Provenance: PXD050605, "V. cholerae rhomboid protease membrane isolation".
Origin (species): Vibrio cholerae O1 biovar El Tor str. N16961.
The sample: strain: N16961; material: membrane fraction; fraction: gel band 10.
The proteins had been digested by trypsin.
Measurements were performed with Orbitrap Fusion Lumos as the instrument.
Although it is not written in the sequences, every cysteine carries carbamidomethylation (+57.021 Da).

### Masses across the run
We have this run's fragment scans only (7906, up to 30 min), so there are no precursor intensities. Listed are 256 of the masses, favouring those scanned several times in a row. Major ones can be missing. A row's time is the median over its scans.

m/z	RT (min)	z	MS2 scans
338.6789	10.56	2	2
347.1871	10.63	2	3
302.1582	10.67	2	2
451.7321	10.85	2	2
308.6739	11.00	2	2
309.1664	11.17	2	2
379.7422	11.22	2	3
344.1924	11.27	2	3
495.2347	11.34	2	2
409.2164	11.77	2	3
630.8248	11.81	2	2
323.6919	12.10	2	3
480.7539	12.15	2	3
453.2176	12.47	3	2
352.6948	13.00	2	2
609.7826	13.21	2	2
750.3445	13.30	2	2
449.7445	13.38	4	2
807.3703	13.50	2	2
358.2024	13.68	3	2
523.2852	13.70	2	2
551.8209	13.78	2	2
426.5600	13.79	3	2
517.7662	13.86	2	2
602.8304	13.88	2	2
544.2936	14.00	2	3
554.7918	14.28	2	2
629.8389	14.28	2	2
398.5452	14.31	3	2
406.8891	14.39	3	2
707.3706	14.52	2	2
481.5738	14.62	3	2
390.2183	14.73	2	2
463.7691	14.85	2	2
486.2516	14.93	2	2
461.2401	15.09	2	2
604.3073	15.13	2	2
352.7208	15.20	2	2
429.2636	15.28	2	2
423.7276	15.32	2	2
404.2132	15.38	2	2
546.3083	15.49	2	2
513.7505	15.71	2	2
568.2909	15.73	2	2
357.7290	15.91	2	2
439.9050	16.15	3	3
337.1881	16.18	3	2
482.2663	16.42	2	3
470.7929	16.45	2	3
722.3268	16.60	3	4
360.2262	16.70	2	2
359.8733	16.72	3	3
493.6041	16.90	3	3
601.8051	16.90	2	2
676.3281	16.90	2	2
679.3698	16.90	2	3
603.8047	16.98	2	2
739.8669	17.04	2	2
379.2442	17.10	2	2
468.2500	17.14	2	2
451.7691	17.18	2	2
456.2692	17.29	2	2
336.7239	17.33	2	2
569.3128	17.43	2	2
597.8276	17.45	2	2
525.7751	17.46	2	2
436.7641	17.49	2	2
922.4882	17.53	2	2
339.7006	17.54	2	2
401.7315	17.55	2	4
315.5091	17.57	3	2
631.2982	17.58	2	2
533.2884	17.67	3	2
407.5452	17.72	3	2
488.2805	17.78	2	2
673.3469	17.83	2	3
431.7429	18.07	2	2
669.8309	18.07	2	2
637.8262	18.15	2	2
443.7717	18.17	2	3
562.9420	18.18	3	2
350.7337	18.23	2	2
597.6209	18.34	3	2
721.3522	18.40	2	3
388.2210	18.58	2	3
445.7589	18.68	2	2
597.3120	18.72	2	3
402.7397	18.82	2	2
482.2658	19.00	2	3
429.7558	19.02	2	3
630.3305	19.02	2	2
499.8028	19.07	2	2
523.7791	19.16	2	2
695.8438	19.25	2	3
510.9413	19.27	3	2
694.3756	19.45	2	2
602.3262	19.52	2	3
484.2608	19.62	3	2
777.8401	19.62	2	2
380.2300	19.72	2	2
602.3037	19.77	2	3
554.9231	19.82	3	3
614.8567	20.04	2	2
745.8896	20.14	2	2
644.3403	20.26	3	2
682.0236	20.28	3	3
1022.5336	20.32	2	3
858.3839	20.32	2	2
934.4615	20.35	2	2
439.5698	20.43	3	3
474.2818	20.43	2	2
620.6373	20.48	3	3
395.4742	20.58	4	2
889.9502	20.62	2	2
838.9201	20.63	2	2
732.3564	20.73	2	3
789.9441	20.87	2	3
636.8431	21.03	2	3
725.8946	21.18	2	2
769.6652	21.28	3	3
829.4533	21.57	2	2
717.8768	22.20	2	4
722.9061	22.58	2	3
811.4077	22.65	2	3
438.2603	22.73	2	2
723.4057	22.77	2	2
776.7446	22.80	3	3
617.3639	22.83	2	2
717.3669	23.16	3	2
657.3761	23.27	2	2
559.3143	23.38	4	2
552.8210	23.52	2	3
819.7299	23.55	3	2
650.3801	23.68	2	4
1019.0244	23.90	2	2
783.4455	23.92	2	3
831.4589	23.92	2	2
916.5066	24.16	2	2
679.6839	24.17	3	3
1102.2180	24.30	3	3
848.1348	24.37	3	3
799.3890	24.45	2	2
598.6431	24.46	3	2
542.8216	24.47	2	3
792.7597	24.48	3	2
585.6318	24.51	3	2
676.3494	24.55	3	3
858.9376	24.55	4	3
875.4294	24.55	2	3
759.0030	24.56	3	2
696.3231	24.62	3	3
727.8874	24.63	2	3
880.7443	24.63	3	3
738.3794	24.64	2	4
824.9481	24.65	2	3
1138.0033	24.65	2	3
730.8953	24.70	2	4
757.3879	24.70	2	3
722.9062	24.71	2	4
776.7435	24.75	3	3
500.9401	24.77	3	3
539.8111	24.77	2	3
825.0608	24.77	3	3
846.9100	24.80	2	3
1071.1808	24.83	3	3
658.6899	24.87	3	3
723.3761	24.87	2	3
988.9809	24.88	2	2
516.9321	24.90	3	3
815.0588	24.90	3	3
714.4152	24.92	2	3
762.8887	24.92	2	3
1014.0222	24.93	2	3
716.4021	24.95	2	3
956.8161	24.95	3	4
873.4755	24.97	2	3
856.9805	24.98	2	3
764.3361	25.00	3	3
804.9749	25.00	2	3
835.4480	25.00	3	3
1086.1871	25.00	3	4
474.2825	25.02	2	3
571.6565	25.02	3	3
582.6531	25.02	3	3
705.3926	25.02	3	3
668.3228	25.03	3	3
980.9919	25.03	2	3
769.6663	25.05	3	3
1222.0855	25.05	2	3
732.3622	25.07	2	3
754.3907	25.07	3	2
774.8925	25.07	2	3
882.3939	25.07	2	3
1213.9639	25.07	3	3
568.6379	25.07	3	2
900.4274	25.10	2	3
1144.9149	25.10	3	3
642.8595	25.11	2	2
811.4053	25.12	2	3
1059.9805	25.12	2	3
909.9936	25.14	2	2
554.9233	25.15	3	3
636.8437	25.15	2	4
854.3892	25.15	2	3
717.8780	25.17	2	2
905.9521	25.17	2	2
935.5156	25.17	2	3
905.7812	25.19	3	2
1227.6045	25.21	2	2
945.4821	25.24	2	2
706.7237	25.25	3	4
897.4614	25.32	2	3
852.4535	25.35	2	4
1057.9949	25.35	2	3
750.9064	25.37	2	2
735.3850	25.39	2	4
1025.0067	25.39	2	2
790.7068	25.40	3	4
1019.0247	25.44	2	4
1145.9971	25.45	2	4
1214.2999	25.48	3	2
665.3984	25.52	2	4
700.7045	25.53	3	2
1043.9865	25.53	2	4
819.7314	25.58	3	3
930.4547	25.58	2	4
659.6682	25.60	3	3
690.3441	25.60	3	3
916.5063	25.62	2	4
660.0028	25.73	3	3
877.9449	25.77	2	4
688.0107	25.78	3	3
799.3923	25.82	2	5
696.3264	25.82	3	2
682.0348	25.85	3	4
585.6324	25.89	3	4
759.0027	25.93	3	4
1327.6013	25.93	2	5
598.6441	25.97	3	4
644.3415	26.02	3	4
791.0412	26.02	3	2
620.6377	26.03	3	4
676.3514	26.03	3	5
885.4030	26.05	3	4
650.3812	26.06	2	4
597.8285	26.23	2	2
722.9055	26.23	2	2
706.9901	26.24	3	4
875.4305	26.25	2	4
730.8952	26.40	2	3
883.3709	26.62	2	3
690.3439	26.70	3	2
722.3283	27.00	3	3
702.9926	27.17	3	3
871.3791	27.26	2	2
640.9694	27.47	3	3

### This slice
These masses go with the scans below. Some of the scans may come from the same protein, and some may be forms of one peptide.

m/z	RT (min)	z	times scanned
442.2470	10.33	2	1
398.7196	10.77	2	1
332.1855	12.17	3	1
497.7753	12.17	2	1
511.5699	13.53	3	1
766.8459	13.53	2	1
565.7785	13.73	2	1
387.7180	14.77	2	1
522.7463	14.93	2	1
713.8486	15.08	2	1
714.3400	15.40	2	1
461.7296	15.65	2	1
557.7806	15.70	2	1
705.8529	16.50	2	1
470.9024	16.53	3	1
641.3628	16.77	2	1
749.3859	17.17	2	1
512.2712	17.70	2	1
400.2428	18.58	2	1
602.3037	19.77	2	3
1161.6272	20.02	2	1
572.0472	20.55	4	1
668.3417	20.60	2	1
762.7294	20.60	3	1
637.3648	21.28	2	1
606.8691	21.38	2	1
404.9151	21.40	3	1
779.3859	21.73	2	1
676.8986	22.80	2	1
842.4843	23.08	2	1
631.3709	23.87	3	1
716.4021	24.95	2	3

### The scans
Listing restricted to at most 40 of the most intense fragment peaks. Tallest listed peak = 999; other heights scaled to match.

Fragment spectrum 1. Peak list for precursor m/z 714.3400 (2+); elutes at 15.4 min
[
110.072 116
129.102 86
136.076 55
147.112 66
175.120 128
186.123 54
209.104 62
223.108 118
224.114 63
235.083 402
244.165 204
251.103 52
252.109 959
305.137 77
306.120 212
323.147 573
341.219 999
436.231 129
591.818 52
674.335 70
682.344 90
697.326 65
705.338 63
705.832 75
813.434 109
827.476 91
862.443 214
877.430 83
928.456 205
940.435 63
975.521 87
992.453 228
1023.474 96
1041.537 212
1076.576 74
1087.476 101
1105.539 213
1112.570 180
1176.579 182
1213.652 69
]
Best candidate: NHALN(+0.98)GFNAM(+15.99)PPK (very strong)
Annotation:
- y_1, 147.112
- y_2, 244.165
- y_3, 341.219
- y_8, 877.430
- y_9, 992.453
- y_10, 1105.539
- y_11, 1176.579
- b_2, 252.109
- b_3, 323.147
- b_4, 436.231
- b_9, 940.435
- b_10, 1087.476
- y_1-H2O, 129.102
- y_9-CH4SO, 928.456
- y_10-CH4SO, 1041.537
- y_11-CH4SO, 1112.570
- b_2-NH3, 235.083
- b_3-H2O, 305.137
- b_3-NH3, 306.120
- a_2, 224.114
- prec-CH4SO 2+, 682.344
- prec-H2O 2+, 705.338
- prec-NH3 2+, 705.832
- HA internal, 209.104
- imm. H, 110.072

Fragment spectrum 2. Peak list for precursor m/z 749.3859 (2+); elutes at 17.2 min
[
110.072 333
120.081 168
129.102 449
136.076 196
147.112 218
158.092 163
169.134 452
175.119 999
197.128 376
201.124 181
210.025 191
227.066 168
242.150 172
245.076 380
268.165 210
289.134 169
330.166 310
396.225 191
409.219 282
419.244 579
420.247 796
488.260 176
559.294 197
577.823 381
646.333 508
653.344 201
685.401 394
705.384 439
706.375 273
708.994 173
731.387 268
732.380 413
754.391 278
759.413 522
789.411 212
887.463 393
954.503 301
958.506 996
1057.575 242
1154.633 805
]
Best candidate: EDVPVAQLSAGQQR (very strong)
Annotation:
- y_1, 175.119
- y_4, 488.260
- y_5, 559.294
- y_6, 646.333
- y_7, 759.413
- y_8, 887.463
- y_9, 958.506
- y_10, 1057.575
- y_11, 1154.633
- y_11 2+, 577.823
- b_2, 245.076
- y_1-NH3, 158.092
- b_2-H2O, 227.066
- VP-CO internal, 169.134
- VP internal, 197.128
- LS internal, 201.124
- QL internal, 242.150
- PVA internal, 268.165
- PVAQ internal, 396.225

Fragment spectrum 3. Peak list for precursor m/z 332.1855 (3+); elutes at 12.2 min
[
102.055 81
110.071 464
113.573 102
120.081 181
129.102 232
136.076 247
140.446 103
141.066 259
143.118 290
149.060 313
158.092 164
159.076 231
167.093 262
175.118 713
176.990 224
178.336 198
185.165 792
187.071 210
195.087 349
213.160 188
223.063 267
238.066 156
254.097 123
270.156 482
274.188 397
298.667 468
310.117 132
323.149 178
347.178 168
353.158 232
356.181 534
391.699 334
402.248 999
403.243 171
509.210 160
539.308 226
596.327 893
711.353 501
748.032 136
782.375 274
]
Best candidate: LVADGHQVR (very strong)
Annotation:
- y_1, 175.118
- y_2, 274.188
- y_3, 402.248
- y_4, 539.308
- y_4 2+, 270.156
- y_5, 596.327
- y_5 2+, 298.667
- y_6, 711.353
- y_6 2+, 356.181
- y_7 2+, 391.699
- b_2, 213.160
- y_1-NH3, 158.092
- y_6-H2O 2+, 347.178
- a_2, 185.165
- AD-CO internal, 159.076
- GH-CO internal, 167.093
- AD internal, 187.071
- GH internal, 195.087
- DGH internal, 310.117
- GHQ internal, 323.149
- imm. H, 110.071

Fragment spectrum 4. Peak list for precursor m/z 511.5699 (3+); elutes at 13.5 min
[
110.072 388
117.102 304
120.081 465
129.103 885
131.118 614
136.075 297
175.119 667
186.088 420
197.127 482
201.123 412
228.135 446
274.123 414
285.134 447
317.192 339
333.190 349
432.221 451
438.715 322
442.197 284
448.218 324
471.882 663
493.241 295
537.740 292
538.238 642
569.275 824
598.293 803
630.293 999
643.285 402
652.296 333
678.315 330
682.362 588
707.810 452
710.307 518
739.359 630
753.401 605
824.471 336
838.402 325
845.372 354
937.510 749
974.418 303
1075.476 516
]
Best candidate: LCGSSM(+15.99)QALHDAAR (very strong)
Annotation:
- y_1, 175.119
- y_3, 317.192
- y_4, 432.221
- y_5, 569.275
- y_6, 682.362
- y_7, 753.401
- y_12 2+, 630.293
- y_13 2+, 710.307
- b_2, 274.123
- y_12-CH4SO 2+, 598.293
- imm. H, 110.072

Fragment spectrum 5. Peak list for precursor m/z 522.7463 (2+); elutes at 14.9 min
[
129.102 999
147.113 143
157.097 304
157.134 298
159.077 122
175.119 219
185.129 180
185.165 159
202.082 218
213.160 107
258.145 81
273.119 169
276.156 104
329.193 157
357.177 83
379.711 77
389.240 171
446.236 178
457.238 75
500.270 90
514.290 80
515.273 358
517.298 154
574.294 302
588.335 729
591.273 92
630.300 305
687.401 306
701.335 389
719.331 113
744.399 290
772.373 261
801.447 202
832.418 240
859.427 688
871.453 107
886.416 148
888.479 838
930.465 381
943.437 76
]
Best candidate: TGNAADWGPR (very strong)
Annotation:
- y_1, 175.119
- y_3, 329.193
- y_4, 515.273
- y_5, 630.300
- y_6, 701.335
- y_7, 772.373
- y_8, 886.416
- y_9, 943.437
- b_2, 159.077
- b_3, 273.119
Likely interfering peptide: GVSNVAQLEK, charge 2, m/z 522.79; its peaks: y_1 147.113, b_2 157.097, y_2 276.156, y_3 389.240, b_5 457.238, y_4 517.298, y_5 588.335, y_6 687.401, y_7 801.447, y_8 888.479

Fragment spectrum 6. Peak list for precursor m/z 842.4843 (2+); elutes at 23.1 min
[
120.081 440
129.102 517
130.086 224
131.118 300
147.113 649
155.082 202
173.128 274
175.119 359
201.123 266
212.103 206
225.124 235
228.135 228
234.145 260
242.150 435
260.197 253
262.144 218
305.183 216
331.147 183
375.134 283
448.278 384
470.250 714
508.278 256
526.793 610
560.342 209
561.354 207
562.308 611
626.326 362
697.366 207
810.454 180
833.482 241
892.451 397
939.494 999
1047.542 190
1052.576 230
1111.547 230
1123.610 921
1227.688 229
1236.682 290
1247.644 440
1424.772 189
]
Best candidate: RPVSADAIELAISTIK (very strong)
Annotation:
- y_1, 147.113
- y_2, 260.197
- y_4, 448.278
- y_5, 561.354
- b_6, 626.326
- b_7, 697.366
- b_8, 810.454
- b_9, 939.494
- b_9 2+, 470.250
- b_10, 1052.576
- b_10 2+, 526.793
- b_11, 1123.610
- b_11 2+, 562.308
- b_12, 1236.682
- b_14, 1424.772
- y_1-H2O, 129.102
- y_1-NH3, 130.086
- y_12-NH3, 1227.688
- prec-H2O 2+, 833.482
- IS-CO internal, 173.128
- IS internal, 201.123

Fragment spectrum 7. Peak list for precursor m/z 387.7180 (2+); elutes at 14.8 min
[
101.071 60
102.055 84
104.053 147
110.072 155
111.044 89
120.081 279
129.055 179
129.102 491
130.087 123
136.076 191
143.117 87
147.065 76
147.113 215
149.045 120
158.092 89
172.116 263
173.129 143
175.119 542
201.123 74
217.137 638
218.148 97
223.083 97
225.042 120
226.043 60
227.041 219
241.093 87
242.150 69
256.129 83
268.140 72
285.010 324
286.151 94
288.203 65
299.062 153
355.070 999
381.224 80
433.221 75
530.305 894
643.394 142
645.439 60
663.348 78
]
Best candidate: MIGGLQR (moderate)
Annotation:
- y_1, 175.119
- y_5, 530.305
- y_6, 643.394
- y_1-NH3, 158.092
- y_2-NH3, 286.151
- a_2, 217.137
- imm. Q, 101.071
- imm. M, 104.053

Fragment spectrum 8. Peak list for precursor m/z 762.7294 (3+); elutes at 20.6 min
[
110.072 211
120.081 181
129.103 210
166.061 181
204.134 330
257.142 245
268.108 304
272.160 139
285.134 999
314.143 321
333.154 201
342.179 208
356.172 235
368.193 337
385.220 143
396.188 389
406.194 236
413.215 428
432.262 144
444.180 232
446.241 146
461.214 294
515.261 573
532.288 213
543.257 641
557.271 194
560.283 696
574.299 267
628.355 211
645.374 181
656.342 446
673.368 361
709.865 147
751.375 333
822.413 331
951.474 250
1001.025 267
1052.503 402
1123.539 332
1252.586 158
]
Best candidate: FHAGTNVGIGKDHTLFALSDGK at M+1 (weak)
Annotation:
- y_2, 204.134
- y_4, 406.194
- y_20 2+, 1001.025
- b_2, 285.134
- b_3, 356.172
- y_1-H2O, 129.103
- a_2, 257.142
- ALS internal, 272.160
- imm. H, 110.072
- imm. F, 120.081

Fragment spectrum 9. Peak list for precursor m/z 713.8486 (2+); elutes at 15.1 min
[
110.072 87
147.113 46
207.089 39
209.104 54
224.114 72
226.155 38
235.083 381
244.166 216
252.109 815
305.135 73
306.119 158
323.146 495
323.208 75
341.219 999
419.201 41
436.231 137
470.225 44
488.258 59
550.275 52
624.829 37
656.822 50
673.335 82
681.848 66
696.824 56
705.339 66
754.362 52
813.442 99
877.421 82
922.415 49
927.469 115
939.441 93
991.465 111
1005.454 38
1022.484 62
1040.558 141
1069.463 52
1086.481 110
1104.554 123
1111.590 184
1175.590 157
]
Against scan 1, the neutral mass is about 0.98 Da lighter. Shared peaks include that scan's b_2, b_3, b_4, y_1, y_2, y_3 and y_8. Shifted by that mass: that scan's b_9 to 939.441, b_10 to 1086.481, y_9 to 991.465, y_10 to 1104.554, y_11 to 1175.590.
Best candidate: NHALNGFNAM(+15.99)PPK (very strong)
Annotation:
- y_1, 147.113
- y_2, 244.166
- y_3, 341.219
- y_4, 488.258
- y_6, 673.335
- y_8, 877.421
- y_9, 991.465
- y_10, 1104.554
- y_11, 1175.590
- y_12 2+, 656.822
- b_2, 252.109
- b_3, 323.146
- b_4, 436.231
- b_5, 550.275
- b_7, 754.362
- b_9, 939.441
- b_9 2+, 470.225
- b_10, 1086.481
- y_2-H2O, 226.155
- y_3-H2O, 323.208
- y_9-CH4SO, 927.469
- y_10-CH4SO, 1040.558
- y_11-CH4SO, 1111.590
- y_12-CH4SO 2+, 624.829
- b_2-NH3, 235.083
- b_3-H2O, 305.135
- b_3-NH3, 306.119
- b_4-NH3, 419.201
- b_9-NH3, 922.415
- b_10-CH4SO, 1022.484
- a_2, 224.114
- prec-CH4SO 2+, 681.848
- prec-NH3 2+, 705.339
- HA internal, 209.104
- imm. H, 110.072

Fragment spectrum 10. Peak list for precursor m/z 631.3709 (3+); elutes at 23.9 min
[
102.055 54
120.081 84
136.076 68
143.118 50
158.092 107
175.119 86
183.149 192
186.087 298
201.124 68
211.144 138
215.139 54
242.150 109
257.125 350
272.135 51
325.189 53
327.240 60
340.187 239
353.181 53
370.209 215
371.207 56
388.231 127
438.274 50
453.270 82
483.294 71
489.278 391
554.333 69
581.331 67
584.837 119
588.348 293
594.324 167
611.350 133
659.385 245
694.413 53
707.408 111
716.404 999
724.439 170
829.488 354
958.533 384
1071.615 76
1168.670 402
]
Best candidate: NAALLAGLPIEIGAVTVNR (very strong)
Annotation:
- y_1, 175.119
- y_3, 388.231
- y_4, 489.278
- y_5, 588.348
- y_6, 659.385
- y_7, 716.404
- y_8, 829.488
- y_9, 958.533
- y_10, 1071.615
- y_11, 1168.670
- y_11 2+, 584.837
- b_2, 186.087
- b_3, 257.125
- b_4, 370.209
- b_5, 483.294
- b_6, 554.333
- b_7, 611.350
- b_8, 724.439
- y_2-NH3, 272.135
- y_3-NH3, 371.207
- b_4-NH3, 353.181
- b_7-NH3, 594.324
- b_8-NH3, 707.408
- a_2, 158.092
- LP-CO internal, 183.149
- VT internal, 201.124
- LP internal, 211.144
- LAG internal, 242.150
- PIE internal, 340.187
- LPIE internal, 453.270
- PIEIGA internal, 581.331
- imm. E, 102.055

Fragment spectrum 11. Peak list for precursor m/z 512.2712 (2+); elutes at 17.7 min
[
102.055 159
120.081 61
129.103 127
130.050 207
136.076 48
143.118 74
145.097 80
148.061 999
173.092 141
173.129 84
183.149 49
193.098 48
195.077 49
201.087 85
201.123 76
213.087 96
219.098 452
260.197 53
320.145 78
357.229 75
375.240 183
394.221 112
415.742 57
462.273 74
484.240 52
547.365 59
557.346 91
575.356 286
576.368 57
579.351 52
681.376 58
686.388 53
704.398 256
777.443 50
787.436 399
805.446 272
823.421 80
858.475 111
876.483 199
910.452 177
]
Best candidate: KFVSIETAE (very strong)
Annotation:
- y_1, 148.061
- y_2, 219.098
- y_3, 320.145
- b_3, 375.240
- b_4, 462.273
- b_5, 575.356
- b_6, 704.398
- b_7, 805.446
- b_8, 876.483
- y_1-H2O, 130.050
- y_2-H2O, 201.087
- b_3-H2O, 357.229
- b_5-H2O, 557.346
- b_6-H2O, 686.388
- b_7-H2O, 787.436
- b_7-H2O 2+, 394.221
- b_8-H2O, 858.475
- a_5, 547.365
- TA-CO internal, 145.097
- TA internal, 173.092
- SI-CO internal, 173.129
- SI internal, 201.123
- imm. E, 102.055
- imm. F, 120.081

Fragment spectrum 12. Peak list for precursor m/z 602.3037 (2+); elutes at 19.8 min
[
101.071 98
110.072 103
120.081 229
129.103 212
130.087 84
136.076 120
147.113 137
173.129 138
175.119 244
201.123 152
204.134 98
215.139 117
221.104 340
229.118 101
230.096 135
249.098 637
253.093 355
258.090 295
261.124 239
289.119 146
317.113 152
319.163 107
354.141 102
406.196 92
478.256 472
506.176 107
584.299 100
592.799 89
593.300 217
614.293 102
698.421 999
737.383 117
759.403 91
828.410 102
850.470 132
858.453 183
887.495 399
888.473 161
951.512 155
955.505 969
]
Best candidate: DHTLFALSDGK (very strong)
Annotation:
- y_1, 147.113
- y_2, 204.134
- y_3, 319.163
- y_4, 406.196
- y_7, 737.383
- y_8, 850.470
- y_9, 951.512
- b_2, 253.093
- b_3, 354.141
- b_5, 614.293
- y_1-H2O, 129.103
- y_1-NH3, 130.087
- prec-H2O 2+, 593.300
- imm. H, 110.072
- imm. F, 120.081

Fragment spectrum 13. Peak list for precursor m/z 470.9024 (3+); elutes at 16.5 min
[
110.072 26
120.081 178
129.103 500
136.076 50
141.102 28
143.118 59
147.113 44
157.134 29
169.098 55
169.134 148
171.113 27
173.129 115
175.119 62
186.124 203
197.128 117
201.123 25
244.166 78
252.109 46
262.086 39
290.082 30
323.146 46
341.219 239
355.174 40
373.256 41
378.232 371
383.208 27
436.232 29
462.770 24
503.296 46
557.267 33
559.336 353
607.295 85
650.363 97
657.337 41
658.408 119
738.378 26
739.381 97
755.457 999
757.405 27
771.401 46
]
Compared with scan 9, the neutral mass is about 16.00 Da lighter. Shared peaks include scan 9's b_2, b_3, b_4, y_1, y_2 and y_3. Moved by the same mass: scan 9's y_6 to 657.337.
Best candidate: NHALNGFNAMPPK (very strong)
Annotation:
- y_1, 147.113
- y_2, 244.166
- y_3, 341.219
- y_3 2+, 171.113
- y_6, 657.337
- b_2, 252.109
- b_3, 323.146
- b_4, 436.232
- b_6, 607.295
- y_1-H2O, 129.103
- imm. H, 110.072
- imm. F, 120.081
Likely interfering peptide: GKPVWVVR, charge 2, m/z 470.79; its peaks: y_1 175.119, b_2 186.124, y_3 373.256, y_4 559.336, y_5 658.408, y_6 755.457

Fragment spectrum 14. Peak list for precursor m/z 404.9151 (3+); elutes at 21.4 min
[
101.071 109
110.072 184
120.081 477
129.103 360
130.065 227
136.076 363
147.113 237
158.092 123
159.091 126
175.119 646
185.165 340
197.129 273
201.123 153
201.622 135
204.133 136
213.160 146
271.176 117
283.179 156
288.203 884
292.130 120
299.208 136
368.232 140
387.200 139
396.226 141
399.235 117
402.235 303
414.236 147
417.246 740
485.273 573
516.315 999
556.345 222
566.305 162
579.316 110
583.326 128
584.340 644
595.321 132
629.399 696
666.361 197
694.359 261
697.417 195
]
Best candidate: KGIDAVLVEIR (very strong)
Annotation:
- y_1, 175.119
- y_2, 288.203
- y_3, 417.246
- y_4, 516.315
- y_5, 629.399
- b_3, 299.208
- b_4, 414.236
- b_5, 485.273
- b_6, 584.340
- y_1-NH3, 158.092
- y_2-NH3, 271.176
- y_3-H2O, 399.235
- b_4-H2O, 396.226
- a_6, 556.345
- VL-CO internal, 185.165
- VL internal, 213.160

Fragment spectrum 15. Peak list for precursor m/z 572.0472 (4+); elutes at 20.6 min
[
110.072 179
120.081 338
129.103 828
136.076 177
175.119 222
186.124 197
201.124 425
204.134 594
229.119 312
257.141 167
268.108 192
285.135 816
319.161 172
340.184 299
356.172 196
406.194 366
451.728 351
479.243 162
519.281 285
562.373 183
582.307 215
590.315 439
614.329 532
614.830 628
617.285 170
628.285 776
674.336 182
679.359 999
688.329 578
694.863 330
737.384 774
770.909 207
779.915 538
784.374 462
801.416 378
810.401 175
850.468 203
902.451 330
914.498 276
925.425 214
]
Relative to scan 12, this peptide measures about 1081.57 Da heavier. Recurring here: that scan's y_2, y_3, y_4, y_7 and y_8.
Best candidate: FHAGTNVGIGKDHTLFALSDGK (very strong)
Annotation:
- y_2, 204.134
- y_3, 319.161
- y_4, 406.194
- y_5, 519.281
- y_6, 590.315
- y_7, 737.384
- y_8, 850.468
- y_13 2+, 694.863
- y_15 2+, 779.915
- b_2, 285.135
- b_3, 356.172
- b_6, 628.285
- b_8, 784.374
- b_14 3+, 479.243
- y_1-H2O, 129.103
- y_2-H2O, 186.124
- y_15-H2O 2+, 770.909
- a_2, 257.141
- LS internal, 201.124
- imm. H, 110.072
- imm. F, 120.081

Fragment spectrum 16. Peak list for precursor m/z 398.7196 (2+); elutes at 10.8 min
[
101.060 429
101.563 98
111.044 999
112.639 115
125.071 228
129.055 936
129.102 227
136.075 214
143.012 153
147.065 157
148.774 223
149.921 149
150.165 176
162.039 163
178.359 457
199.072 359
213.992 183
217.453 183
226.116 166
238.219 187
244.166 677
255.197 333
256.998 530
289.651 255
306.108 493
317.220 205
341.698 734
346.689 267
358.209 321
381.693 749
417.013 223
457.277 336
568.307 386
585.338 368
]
Best candidate: NPQVNPK (very strong)
Annotation:
- y_2, 244.166
- y_3, 358.209
- y_4, 457.277
- y_5, 585.338
- y_6 2+, 341.698
- y_1-H2O, 129.102
- y_5-NH3, 568.307

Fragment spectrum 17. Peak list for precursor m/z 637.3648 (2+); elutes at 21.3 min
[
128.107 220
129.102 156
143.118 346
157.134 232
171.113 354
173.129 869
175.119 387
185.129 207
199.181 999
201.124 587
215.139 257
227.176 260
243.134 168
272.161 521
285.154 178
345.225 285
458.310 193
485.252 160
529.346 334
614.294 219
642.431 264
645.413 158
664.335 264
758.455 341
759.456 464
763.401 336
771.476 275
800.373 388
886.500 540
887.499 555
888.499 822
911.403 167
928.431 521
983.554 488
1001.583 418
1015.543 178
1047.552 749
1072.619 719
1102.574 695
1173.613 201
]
Best candidate: LIGNLVM(+15.99)EQLK (strong)
Annotation:
- y_5, 664.335
- y_6, 763.401
- y_9, 1047.552
- b_2, 227.176
- y_1-H2O, 129.102
- y_9-CH4SO, 983.554
- a_2, 199.181
Likely interfering peptide: VASEDELAIGLR, charge 2, m/z 636.84; its peaks: b_2 171.113, y_1 175.119, y_3 345.225, y_4 458.310, y_5 529.346, y_6 642.431, y_7 771.476, y_8 886.500, y_9 1015.543, y_10 1102.574, y_11 1173.613

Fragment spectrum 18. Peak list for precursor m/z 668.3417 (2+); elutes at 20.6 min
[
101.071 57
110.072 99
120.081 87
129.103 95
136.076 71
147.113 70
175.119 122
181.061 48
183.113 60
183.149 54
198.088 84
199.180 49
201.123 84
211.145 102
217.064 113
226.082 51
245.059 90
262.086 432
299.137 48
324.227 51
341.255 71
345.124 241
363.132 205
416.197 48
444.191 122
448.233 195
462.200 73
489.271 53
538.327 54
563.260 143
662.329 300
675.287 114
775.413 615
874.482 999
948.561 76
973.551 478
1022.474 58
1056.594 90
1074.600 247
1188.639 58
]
Best candidate: M(+15.99)NTVVIVDCLR (very strong)
Annotation:
- y_1, 175.119
- y_3, 448.233
- y_4, 563.260
- y_5, 662.329
- y_6, 775.413
- y_7, 874.482
- y_8, 973.551
- y_9, 1074.600
- y_10, 1188.639
- b_2, 262.086
- b_3, 363.132
- b_4, 462.200
- y_9-H2O, 1056.594
- b_2-CH4SO, 198.088
- b_2-NH3, 245.059
- b_3-CH4SO, 299.137
- b_3-H2O, 345.124
- b_4-H2O, 444.191
- TV-H2O internal, 183.113
- TV internal, 201.123

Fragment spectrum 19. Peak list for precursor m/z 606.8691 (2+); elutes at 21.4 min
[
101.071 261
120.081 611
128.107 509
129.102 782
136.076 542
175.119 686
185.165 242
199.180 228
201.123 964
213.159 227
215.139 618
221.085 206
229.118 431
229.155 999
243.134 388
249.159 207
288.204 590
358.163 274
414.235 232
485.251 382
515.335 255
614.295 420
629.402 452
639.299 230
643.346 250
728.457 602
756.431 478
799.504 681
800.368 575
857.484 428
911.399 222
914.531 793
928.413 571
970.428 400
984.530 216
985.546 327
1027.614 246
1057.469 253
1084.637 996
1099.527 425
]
Same neutral mass as scan 14, at another charge and at about the same time. The peaks in common include scan 14's b_4, y_1, y_2 and y_5.
Best candidate: KGIDAVLVEIR (very strong)
Annotation:
- y_1, 175.119
- y_2, 288.204
- y_5, 629.402
- y_7, 799.504
- y_8, 914.531
- y_9, 1027.614
- y_10, 1084.637
- b_4, 414.235

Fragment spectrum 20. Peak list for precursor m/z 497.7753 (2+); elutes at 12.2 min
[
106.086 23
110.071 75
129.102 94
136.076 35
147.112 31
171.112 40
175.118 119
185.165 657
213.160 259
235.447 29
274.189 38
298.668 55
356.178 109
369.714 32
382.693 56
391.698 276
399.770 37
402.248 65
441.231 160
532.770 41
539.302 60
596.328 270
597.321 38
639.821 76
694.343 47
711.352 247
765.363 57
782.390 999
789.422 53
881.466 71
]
Same neutral mass as scan 3, in a different charge state and at about the same time. Recurring here: that scan's y_2, y_3, y_4, y_5, y_5 2+, y_6, y_6 2+ and y_7 2+.
Best candidate: LVADGHQVR (very strong)
Annotation:
- y_1, 175.118
- y_2, 274.189
- y_3, 402.248
- y_4, 539.302
- y_5, 596.328
- y_5 2+, 298.668
- y_6, 711.352
- y_6 2+, 356.178
- y_7, 782.390
- y_7 2+, 391.698
- y_8, 881.466
- y_8 2+, 441.231
- b_2, 213.160
- y_7-NH3, 765.363
- y_7-H2O 2+, 382.693
- a_2, 185.165
- VA internal, 171.112
- imm. H, 110.071

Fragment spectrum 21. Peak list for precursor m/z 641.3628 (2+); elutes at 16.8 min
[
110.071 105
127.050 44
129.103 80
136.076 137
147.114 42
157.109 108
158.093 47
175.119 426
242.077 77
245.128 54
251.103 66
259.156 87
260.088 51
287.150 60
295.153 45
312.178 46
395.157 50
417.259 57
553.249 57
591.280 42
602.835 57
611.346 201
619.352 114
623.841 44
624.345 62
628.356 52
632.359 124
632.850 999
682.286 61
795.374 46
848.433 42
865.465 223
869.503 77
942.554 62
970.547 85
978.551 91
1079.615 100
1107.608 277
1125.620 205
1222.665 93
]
Best candidate: RFLPNLQTHR (very strong)
Annotation:
- y_1, 175.119
- y_2, 312.178
- y_7, 865.465
- y_8, 978.551
- y_9, 1125.620
- b_3, 417.259
- b_5, 628.356
- b_7, 869.503
- b_8, 970.547
- b_9, 1107.608
- y_1-H2O, 157.109
- y_1-NH3, 158.093
- y_2-NH3, 295.153
- y_7-NH3, 848.433
- b_2-NH3, 287.150
- a_8, 942.554
- a_9, 1079.615
- prec-H2O 2+, 632.359
- prec-NH3 2+, 632.850
- imm. H, 110.071

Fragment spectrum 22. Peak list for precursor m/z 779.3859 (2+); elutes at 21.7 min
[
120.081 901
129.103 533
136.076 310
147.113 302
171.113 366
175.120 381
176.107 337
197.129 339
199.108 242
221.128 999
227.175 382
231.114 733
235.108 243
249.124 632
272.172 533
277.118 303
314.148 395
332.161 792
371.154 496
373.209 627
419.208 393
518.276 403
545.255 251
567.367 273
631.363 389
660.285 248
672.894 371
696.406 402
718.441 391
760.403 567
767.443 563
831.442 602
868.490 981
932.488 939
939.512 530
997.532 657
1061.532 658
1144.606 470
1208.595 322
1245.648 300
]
Best candidate: FTTFETAELVM(+15.99)PR (very strong)
Annotation:
- y_1, 175.120
- y_2, 272.172
- y_3, 419.208
- y_4, 518.276
- y_5, 631.363
- y_6, 760.403
- y_7, 831.442
- y_8, 932.488
- y_9, 1061.532
- y_10, 1208.595
- b_2, 249.124
- y_6-CH4SO, 696.406
- y_7-CH4SO, 767.443
- y_8-CH4SO, 868.490
- y_9-CH4SO, 997.532
- y_10-CH4SO, 1144.606
- y_11-CH4SO, 1245.648
- b_2-H2O, 231.114
- b_3-H2O, 332.161
- a_2, 221.128
- FE internal, 277.118
- imm. F, 120.081

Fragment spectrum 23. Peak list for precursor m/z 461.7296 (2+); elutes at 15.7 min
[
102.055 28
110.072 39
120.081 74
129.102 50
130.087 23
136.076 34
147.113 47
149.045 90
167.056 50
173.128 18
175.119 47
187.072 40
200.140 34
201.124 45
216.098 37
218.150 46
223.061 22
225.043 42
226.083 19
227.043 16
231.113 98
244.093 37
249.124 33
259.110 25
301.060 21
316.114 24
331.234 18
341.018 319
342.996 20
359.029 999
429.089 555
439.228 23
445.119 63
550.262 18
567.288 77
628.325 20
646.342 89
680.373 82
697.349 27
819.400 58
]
Best candidate: EFGEEIAK (strong)
Annotation:
- y_1, 147.113
- y_2, 218.150
- y_3, 331.234
- y_6, 646.342
- y_1-H2O, 129.102
- y_1-NH3, 130.087
- y_2-H2O, 200.140
- y_2-NH3, 201.124
- y_6-H2O, 628.325
- b_2-H2O, 259.110
- a_1, 102.055
- a_2, 249.124
- imm. F, 120.081

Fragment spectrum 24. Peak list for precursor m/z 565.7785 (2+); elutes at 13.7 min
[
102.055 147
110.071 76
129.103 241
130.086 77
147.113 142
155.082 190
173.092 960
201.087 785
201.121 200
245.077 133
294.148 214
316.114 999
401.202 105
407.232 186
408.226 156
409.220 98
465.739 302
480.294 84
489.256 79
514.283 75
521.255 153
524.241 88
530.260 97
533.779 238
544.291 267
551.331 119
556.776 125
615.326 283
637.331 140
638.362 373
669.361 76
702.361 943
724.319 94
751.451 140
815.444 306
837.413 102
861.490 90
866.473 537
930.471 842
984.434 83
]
Best candidate: AEDLSAHLM(+15.99)K (very strong)
Annotation:
- y_1, 147.113
- y_2, 294.148
- y_3, 407.232
- y_4, 544.291
- y_5, 615.326
- y_6, 702.361
- y_7, 815.444
- y_7 2+, 408.226
- y_8, 930.471
- y_8 2+, 465.739
- y_9 2+, 530.260
- b_2, 201.087
- b_3, 316.114
- b_7, 724.319
- b_8, 837.413
- y_1-H2O, 129.103
- y_1-NH3, 130.086
- y_4-CH4SO, 480.294
- y_5-CH4SO, 551.331
- y_6-CH4SO, 638.362
- y_7-CH4SO, 751.451
- y_8-CH4SO, 866.473
- y_9-H2O 2+, 521.255
- a_2, 173.092
- prec-CH4SO 2+, 533.779
- prec-H2O 2+, 556.776
- LS internal, 201.121
- ED internal, 245.077
- LSAH internal, 409.220
- imm. E, 102.055
- imm. H, 110.071

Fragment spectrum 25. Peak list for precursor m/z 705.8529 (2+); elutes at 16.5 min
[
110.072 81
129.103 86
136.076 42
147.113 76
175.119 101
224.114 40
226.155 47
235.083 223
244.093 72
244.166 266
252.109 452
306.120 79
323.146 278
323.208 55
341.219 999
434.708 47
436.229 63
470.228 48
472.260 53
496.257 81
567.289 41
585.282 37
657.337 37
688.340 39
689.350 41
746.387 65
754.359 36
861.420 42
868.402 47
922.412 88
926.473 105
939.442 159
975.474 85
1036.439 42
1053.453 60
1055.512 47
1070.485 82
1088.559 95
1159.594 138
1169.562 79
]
Same neutral mass as scan 13, in a different charge state and at about the same time. Shared peaks include that scan's b_2, b_3, b_4, y_1, y_2, y_3 and y_6.
Best candidate: NHALNGFNAMPPK (very strong)
Annotation:
- y_1, 147.113
- y_2, 244.166
- y_3, 341.219
- y_4, 472.260
- y_6, 657.337
- y_9, 975.474
- y_10, 1088.559
- y_11, 1159.594
- b_2, 252.109
- b_3, 323.146
- b_4, 436.229
- b_7, 754.359
- b_8, 868.402
- b_8 2+, 434.708
- b_9, 939.442
- b_9 2+, 470.228
- b_10, 1070.485
- y_1-H2O, 129.103
- y_2-H2O, 226.155
- y_3-H2O, 323.208
- b_2-NH3, 235.083
- b_3-NH3, 306.120
- b_9-NH3, 922.412
- b_10-NH3, 1053.453
- a_2, 224.114
- imm. H, 110.072

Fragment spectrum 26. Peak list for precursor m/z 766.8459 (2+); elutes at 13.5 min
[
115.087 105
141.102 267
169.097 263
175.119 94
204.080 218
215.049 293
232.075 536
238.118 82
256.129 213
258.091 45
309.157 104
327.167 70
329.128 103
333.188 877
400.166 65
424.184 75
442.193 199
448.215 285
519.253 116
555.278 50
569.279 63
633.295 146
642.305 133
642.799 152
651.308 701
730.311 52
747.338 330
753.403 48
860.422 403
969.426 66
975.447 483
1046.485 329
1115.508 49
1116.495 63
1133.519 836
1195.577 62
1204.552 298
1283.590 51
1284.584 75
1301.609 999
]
Same neutral mass as scan 4, at another charge and at about the same time. Shared peaks include scan 4's y_1, y_5 and y_7.
Best candidate: LCGSSM(+15.99)QALHDAAR (strong)
Annotation:
- y_1, 175.119
- y_5, 569.279
- y_7, 753.403
- y_10, 1115.508
- y_12-CH4SO, 1195.577
- b_4-H2O, 400.166

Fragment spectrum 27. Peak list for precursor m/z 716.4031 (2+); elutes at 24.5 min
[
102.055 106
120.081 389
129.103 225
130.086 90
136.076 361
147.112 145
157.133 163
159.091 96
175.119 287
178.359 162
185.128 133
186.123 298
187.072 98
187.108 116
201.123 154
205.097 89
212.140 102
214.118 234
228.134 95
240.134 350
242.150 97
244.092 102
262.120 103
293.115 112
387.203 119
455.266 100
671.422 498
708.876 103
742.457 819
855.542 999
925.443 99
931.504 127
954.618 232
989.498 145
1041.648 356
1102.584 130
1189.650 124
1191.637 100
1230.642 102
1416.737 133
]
Best candidate: FGGESVLAGNIIVR (very strong)
Annotation:
- y_1, 175.119
- y_6, 671.422
- y_7, 742.457
- y_8, 855.542
- y_9, 954.618
- y_10, 1041.648
- b_2, 205.097
- b_3, 262.120
- LA-CO internal, 157.133
- LA internal, 185.128
- GE internal, 187.072
- SV internal, 187.108
- NI internal, 228.134
- LAG internal, 242.150
- GGE internal, 244.092
- imm. E, 102.055
- imm. F, 120.081

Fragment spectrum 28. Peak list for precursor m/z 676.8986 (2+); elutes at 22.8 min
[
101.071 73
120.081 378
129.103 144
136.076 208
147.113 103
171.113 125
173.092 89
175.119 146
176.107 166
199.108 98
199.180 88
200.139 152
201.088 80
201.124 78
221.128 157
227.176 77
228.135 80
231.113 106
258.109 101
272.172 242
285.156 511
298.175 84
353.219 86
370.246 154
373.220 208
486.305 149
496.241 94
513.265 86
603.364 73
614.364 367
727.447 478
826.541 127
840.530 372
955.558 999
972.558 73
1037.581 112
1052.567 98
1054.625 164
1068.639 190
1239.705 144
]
Best candidate: LGNIDLLQLTPR (very strong)
Annotation:
- y_1, 175.119
- y_2, 272.172
- y_3, 373.220
- y_4, 486.305
- y_5, 614.364
- y_6, 727.447
- y_7, 840.530
- y_8, 955.558
- y_9, 1068.639
- y_11, 1239.705
- b_2, 171.113
- b_3, 285.156
- b_5, 513.265
- b_5-NH3, 496.241
- TP internal, 199.108
- LL-CO internal, 199.180
- NI-CO internal, 200.139
- LL internal, 227.176
- NI internal, 228.135
- imm. Q, 101.071

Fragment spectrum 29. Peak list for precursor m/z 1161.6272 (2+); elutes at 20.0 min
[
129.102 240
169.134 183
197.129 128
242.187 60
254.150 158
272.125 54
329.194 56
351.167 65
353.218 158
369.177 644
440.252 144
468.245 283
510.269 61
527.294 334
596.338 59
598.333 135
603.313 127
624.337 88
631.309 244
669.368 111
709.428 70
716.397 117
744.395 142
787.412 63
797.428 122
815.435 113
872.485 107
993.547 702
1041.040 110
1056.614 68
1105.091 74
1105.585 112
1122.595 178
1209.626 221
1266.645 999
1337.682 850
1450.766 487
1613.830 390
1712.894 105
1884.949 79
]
Best candidate: IKPVGDVYLAGSEPVQAAPTGPR (very strong)
Annotation:
- y_3, 329.194
- y_5, 527.294
- y_6, 598.333
- y_7, 669.368
- y_8, 797.428
- y_10, 993.547
- y_11, 1122.595
- y_12, 1209.626
- y_13, 1266.645
- y_14, 1337.682
- y_15, 1450.766
- y_16, 1613.830
- y_17, 1712.894
- y_19, 1884.949
- y_21 2+, 1041.040
- y_22 2+, 1105.091
- b_2, 242.187
- b_7, 709.428
- b_8, 872.485
- b_10, 1056.614
- y_5-NH3, 510.269
- PV-CO internal, 169.134
- PV internal, 197.129
- PVG internal, 254.150
- VGD internal, 272.125
- PVGD internal, 369.177
- PVGDV internal, 468.245
- PVGDVY internal, 631.309
- y_22 2+ iso1, 1105.585

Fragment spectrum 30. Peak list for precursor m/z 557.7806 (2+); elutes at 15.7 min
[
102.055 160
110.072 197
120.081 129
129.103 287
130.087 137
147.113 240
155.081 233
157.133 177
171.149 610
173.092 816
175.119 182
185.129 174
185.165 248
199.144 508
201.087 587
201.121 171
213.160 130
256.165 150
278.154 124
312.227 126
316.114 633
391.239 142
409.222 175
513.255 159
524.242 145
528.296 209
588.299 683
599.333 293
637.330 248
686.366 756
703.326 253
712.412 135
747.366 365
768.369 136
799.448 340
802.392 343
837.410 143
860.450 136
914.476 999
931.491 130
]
Compared with scan 24, the neutral mass is about 16.00 Da lighter. The peaks in common include that scan's b_2, b_3, b_8 and y_1. Shifted by that mass: scan 24's y_2 to 278.154, y_3 to 391.239, y_4 to 528.296, y_5 to 599.333, y_6 to 686.366.
Best candidate: AEDLSAHLMK (very strong)
Annotation:
- y_1, 147.113
- y_2, 278.154
- y_3, 391.239
- y_4, 528.296
- y_5, 599.333
- y_6, 686.366
- y_7, 799.448
- y_8, 914.476
- b_2, 201.087
- b_3, 316.114
- b_8, 837.410
- y_1-H2O, 129.103
- y_1-NH3, 130.087
- y_9-H2O 2+, 513.255
- a_2, 173.092
- LSAH internal, 409.222
- imm. E, 102.055
- imm. H, 110.072

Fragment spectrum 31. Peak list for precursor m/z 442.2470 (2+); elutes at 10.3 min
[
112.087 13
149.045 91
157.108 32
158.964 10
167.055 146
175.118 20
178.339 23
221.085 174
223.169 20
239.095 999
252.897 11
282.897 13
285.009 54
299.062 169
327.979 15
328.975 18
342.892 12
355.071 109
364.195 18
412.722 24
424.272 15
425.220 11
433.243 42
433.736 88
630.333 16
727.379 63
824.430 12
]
Best candidate: RPAVGNNR (strong)
Annotation:
- y_1, 175.118
- y_6, 630.333
- y_7, 727.379
- y_7 2+, 364.195
- b_4, 424.272
- y_1-H2O, 157.108
- prec-H2O 2+, 433.243
- prec-NH3 2+, 433.736
- imm. R-NH3, 112.087

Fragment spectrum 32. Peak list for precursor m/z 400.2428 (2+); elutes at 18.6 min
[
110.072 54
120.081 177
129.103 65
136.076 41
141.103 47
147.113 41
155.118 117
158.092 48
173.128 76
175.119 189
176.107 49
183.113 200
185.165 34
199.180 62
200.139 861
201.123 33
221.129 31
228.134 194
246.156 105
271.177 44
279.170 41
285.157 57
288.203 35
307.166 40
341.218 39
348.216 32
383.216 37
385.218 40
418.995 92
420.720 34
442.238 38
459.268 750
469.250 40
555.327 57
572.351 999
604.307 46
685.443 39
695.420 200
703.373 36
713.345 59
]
Best candidate: NLIGNLR (very strong)
Annotation:
- y_1, 175.119
- y_2, 288.203
- y_4, 459.268
- y_5, 572.351
- b_2, 228.134
- b_3, 341.218
- y_1-NH3, 158.092
- y_2-NH3, 271.177
- y_3-NH3, 385.218
- y_4-NH3, 442.238
- y_5-NH3, 555.327
- a_2, 200.139
- IGN internal, 285.157

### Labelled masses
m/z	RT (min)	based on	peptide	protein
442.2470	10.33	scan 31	RPAVGNNR	rpmB
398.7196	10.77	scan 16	NPQVNPK	fadA
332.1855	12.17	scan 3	LVADGHQVR	nrdR
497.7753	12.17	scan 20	LVADGHQVR	nrdR
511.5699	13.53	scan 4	LCGSSM(+15.99)QALHDAAR	fadA
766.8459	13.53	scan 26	LCGSSM(+15.99)QALHDAAR	fadA
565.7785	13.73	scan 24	AEDLSAHLM(+15.99)K	fadA
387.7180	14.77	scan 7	MIGGLQR (uncertain)	nrdR, if the peptide is right
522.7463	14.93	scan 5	TGNAADWGPR	Cytochrome c5 (Q9KVH8)
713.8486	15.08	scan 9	NHALNGFNAM(+15.99)PPK	Cytochrome c5 (Q9KVH8)
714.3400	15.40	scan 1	NHALN(+0.98)GFNAM(+15.99)PPK	Cytochrome c5 (Q9KVH8)
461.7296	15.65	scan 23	EFGEEIAK	nrdR
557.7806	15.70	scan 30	AEDLSAHLMK	fadA
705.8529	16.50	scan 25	NHALNGFNAMPPK	Cytochrome c5 (Q9KVH8)
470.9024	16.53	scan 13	NHALNGFNAMPPK	Cytochrome c5 (Q9KVH8)
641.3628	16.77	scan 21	RFLPNLQTHR	rpmB
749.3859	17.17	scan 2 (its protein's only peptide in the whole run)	EDVPVAQLSAGQQR	ccmA (rests on one peptide)
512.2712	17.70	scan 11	KFVSIETAE	rpmA
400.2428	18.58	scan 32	NLIGNLR	DUF4426 domain-containing protein (Q9KUQ8)
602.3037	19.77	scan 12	DHTLFALSDGK	rpmA
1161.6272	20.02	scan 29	IKPVGDVYLAGSEPVQAAPTGPR	Cytochrome c5 (Q9KVH8)
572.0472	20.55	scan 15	FHAGTNVGIGKDHTLFALSDGK	rpmA
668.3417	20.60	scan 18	M(+15.99)NTVVIVDCLR	fadA
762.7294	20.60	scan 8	FHAGTNVGIGKDHTLFALSDGK at M+1 (uncertain)	rpmA, if the peptide is right
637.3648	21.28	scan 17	LIGNLVM(+15.99)EQLK	nrdR
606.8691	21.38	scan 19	KGIDAVLVEIR	rpmB
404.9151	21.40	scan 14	KGIDAVLVEIR	rpmB
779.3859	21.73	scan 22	FTTFETAELVM(+15.99)PR	nrdR
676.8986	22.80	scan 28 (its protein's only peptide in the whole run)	LGNIDLLQLTPR	Peptide ABC transporter, ATP-binding protein (Q9KRF9) (rests on one peptide)
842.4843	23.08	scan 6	RPVSADAIELAISTIK	nrdR
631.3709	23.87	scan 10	NAALLAGLPIEIGAVTVNR	fadA
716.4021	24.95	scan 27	FGGESVLAGNIIVR	rpmA

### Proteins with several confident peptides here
- Scans 1, 5, 9, 13, 25 and 29: 3 peptides of Cytochrome c5 (VC_0168, Q9KVH8). These scans cover residues 36-58, 82-91 and 101-113 of its 135 residues.
- Scans 3, 6, 17, 20, 22 and 23: 5 peptides of Transcriptional repressor NrdR (nrdR, Q9KPU0). These scans cover residues 18-26, 38-50, 77-92, 107-117 and 139-146 of its 149 residues. Scan 7 may belong here too.
- Scans 4, 10, 16, 18, 24, 26 and 30: 5 peptides of 3-ketoacyl-CoA thiolase (fadA, Q9KNI0). These scans cover residues 1-11, 27-36, 42-48 and 71-103 of its 387 residues.
- Scans 11, 12, 15 and 27: 4 peptides of Large ribosomal subunit protein bL27 (rpmA, Q9KUS9). These scans cover residues 26-39, 45-66 and 78-86 of its 86 residues. Scan 8 may belong here too.
- Scans 14, 19, 21 and 31: 3 peptides of Large ribosomal subunit protein bL28 (rpmB, Q9KVC8). These scans cover residues 11-18, 28-37 and 62-72 of its 78 residues.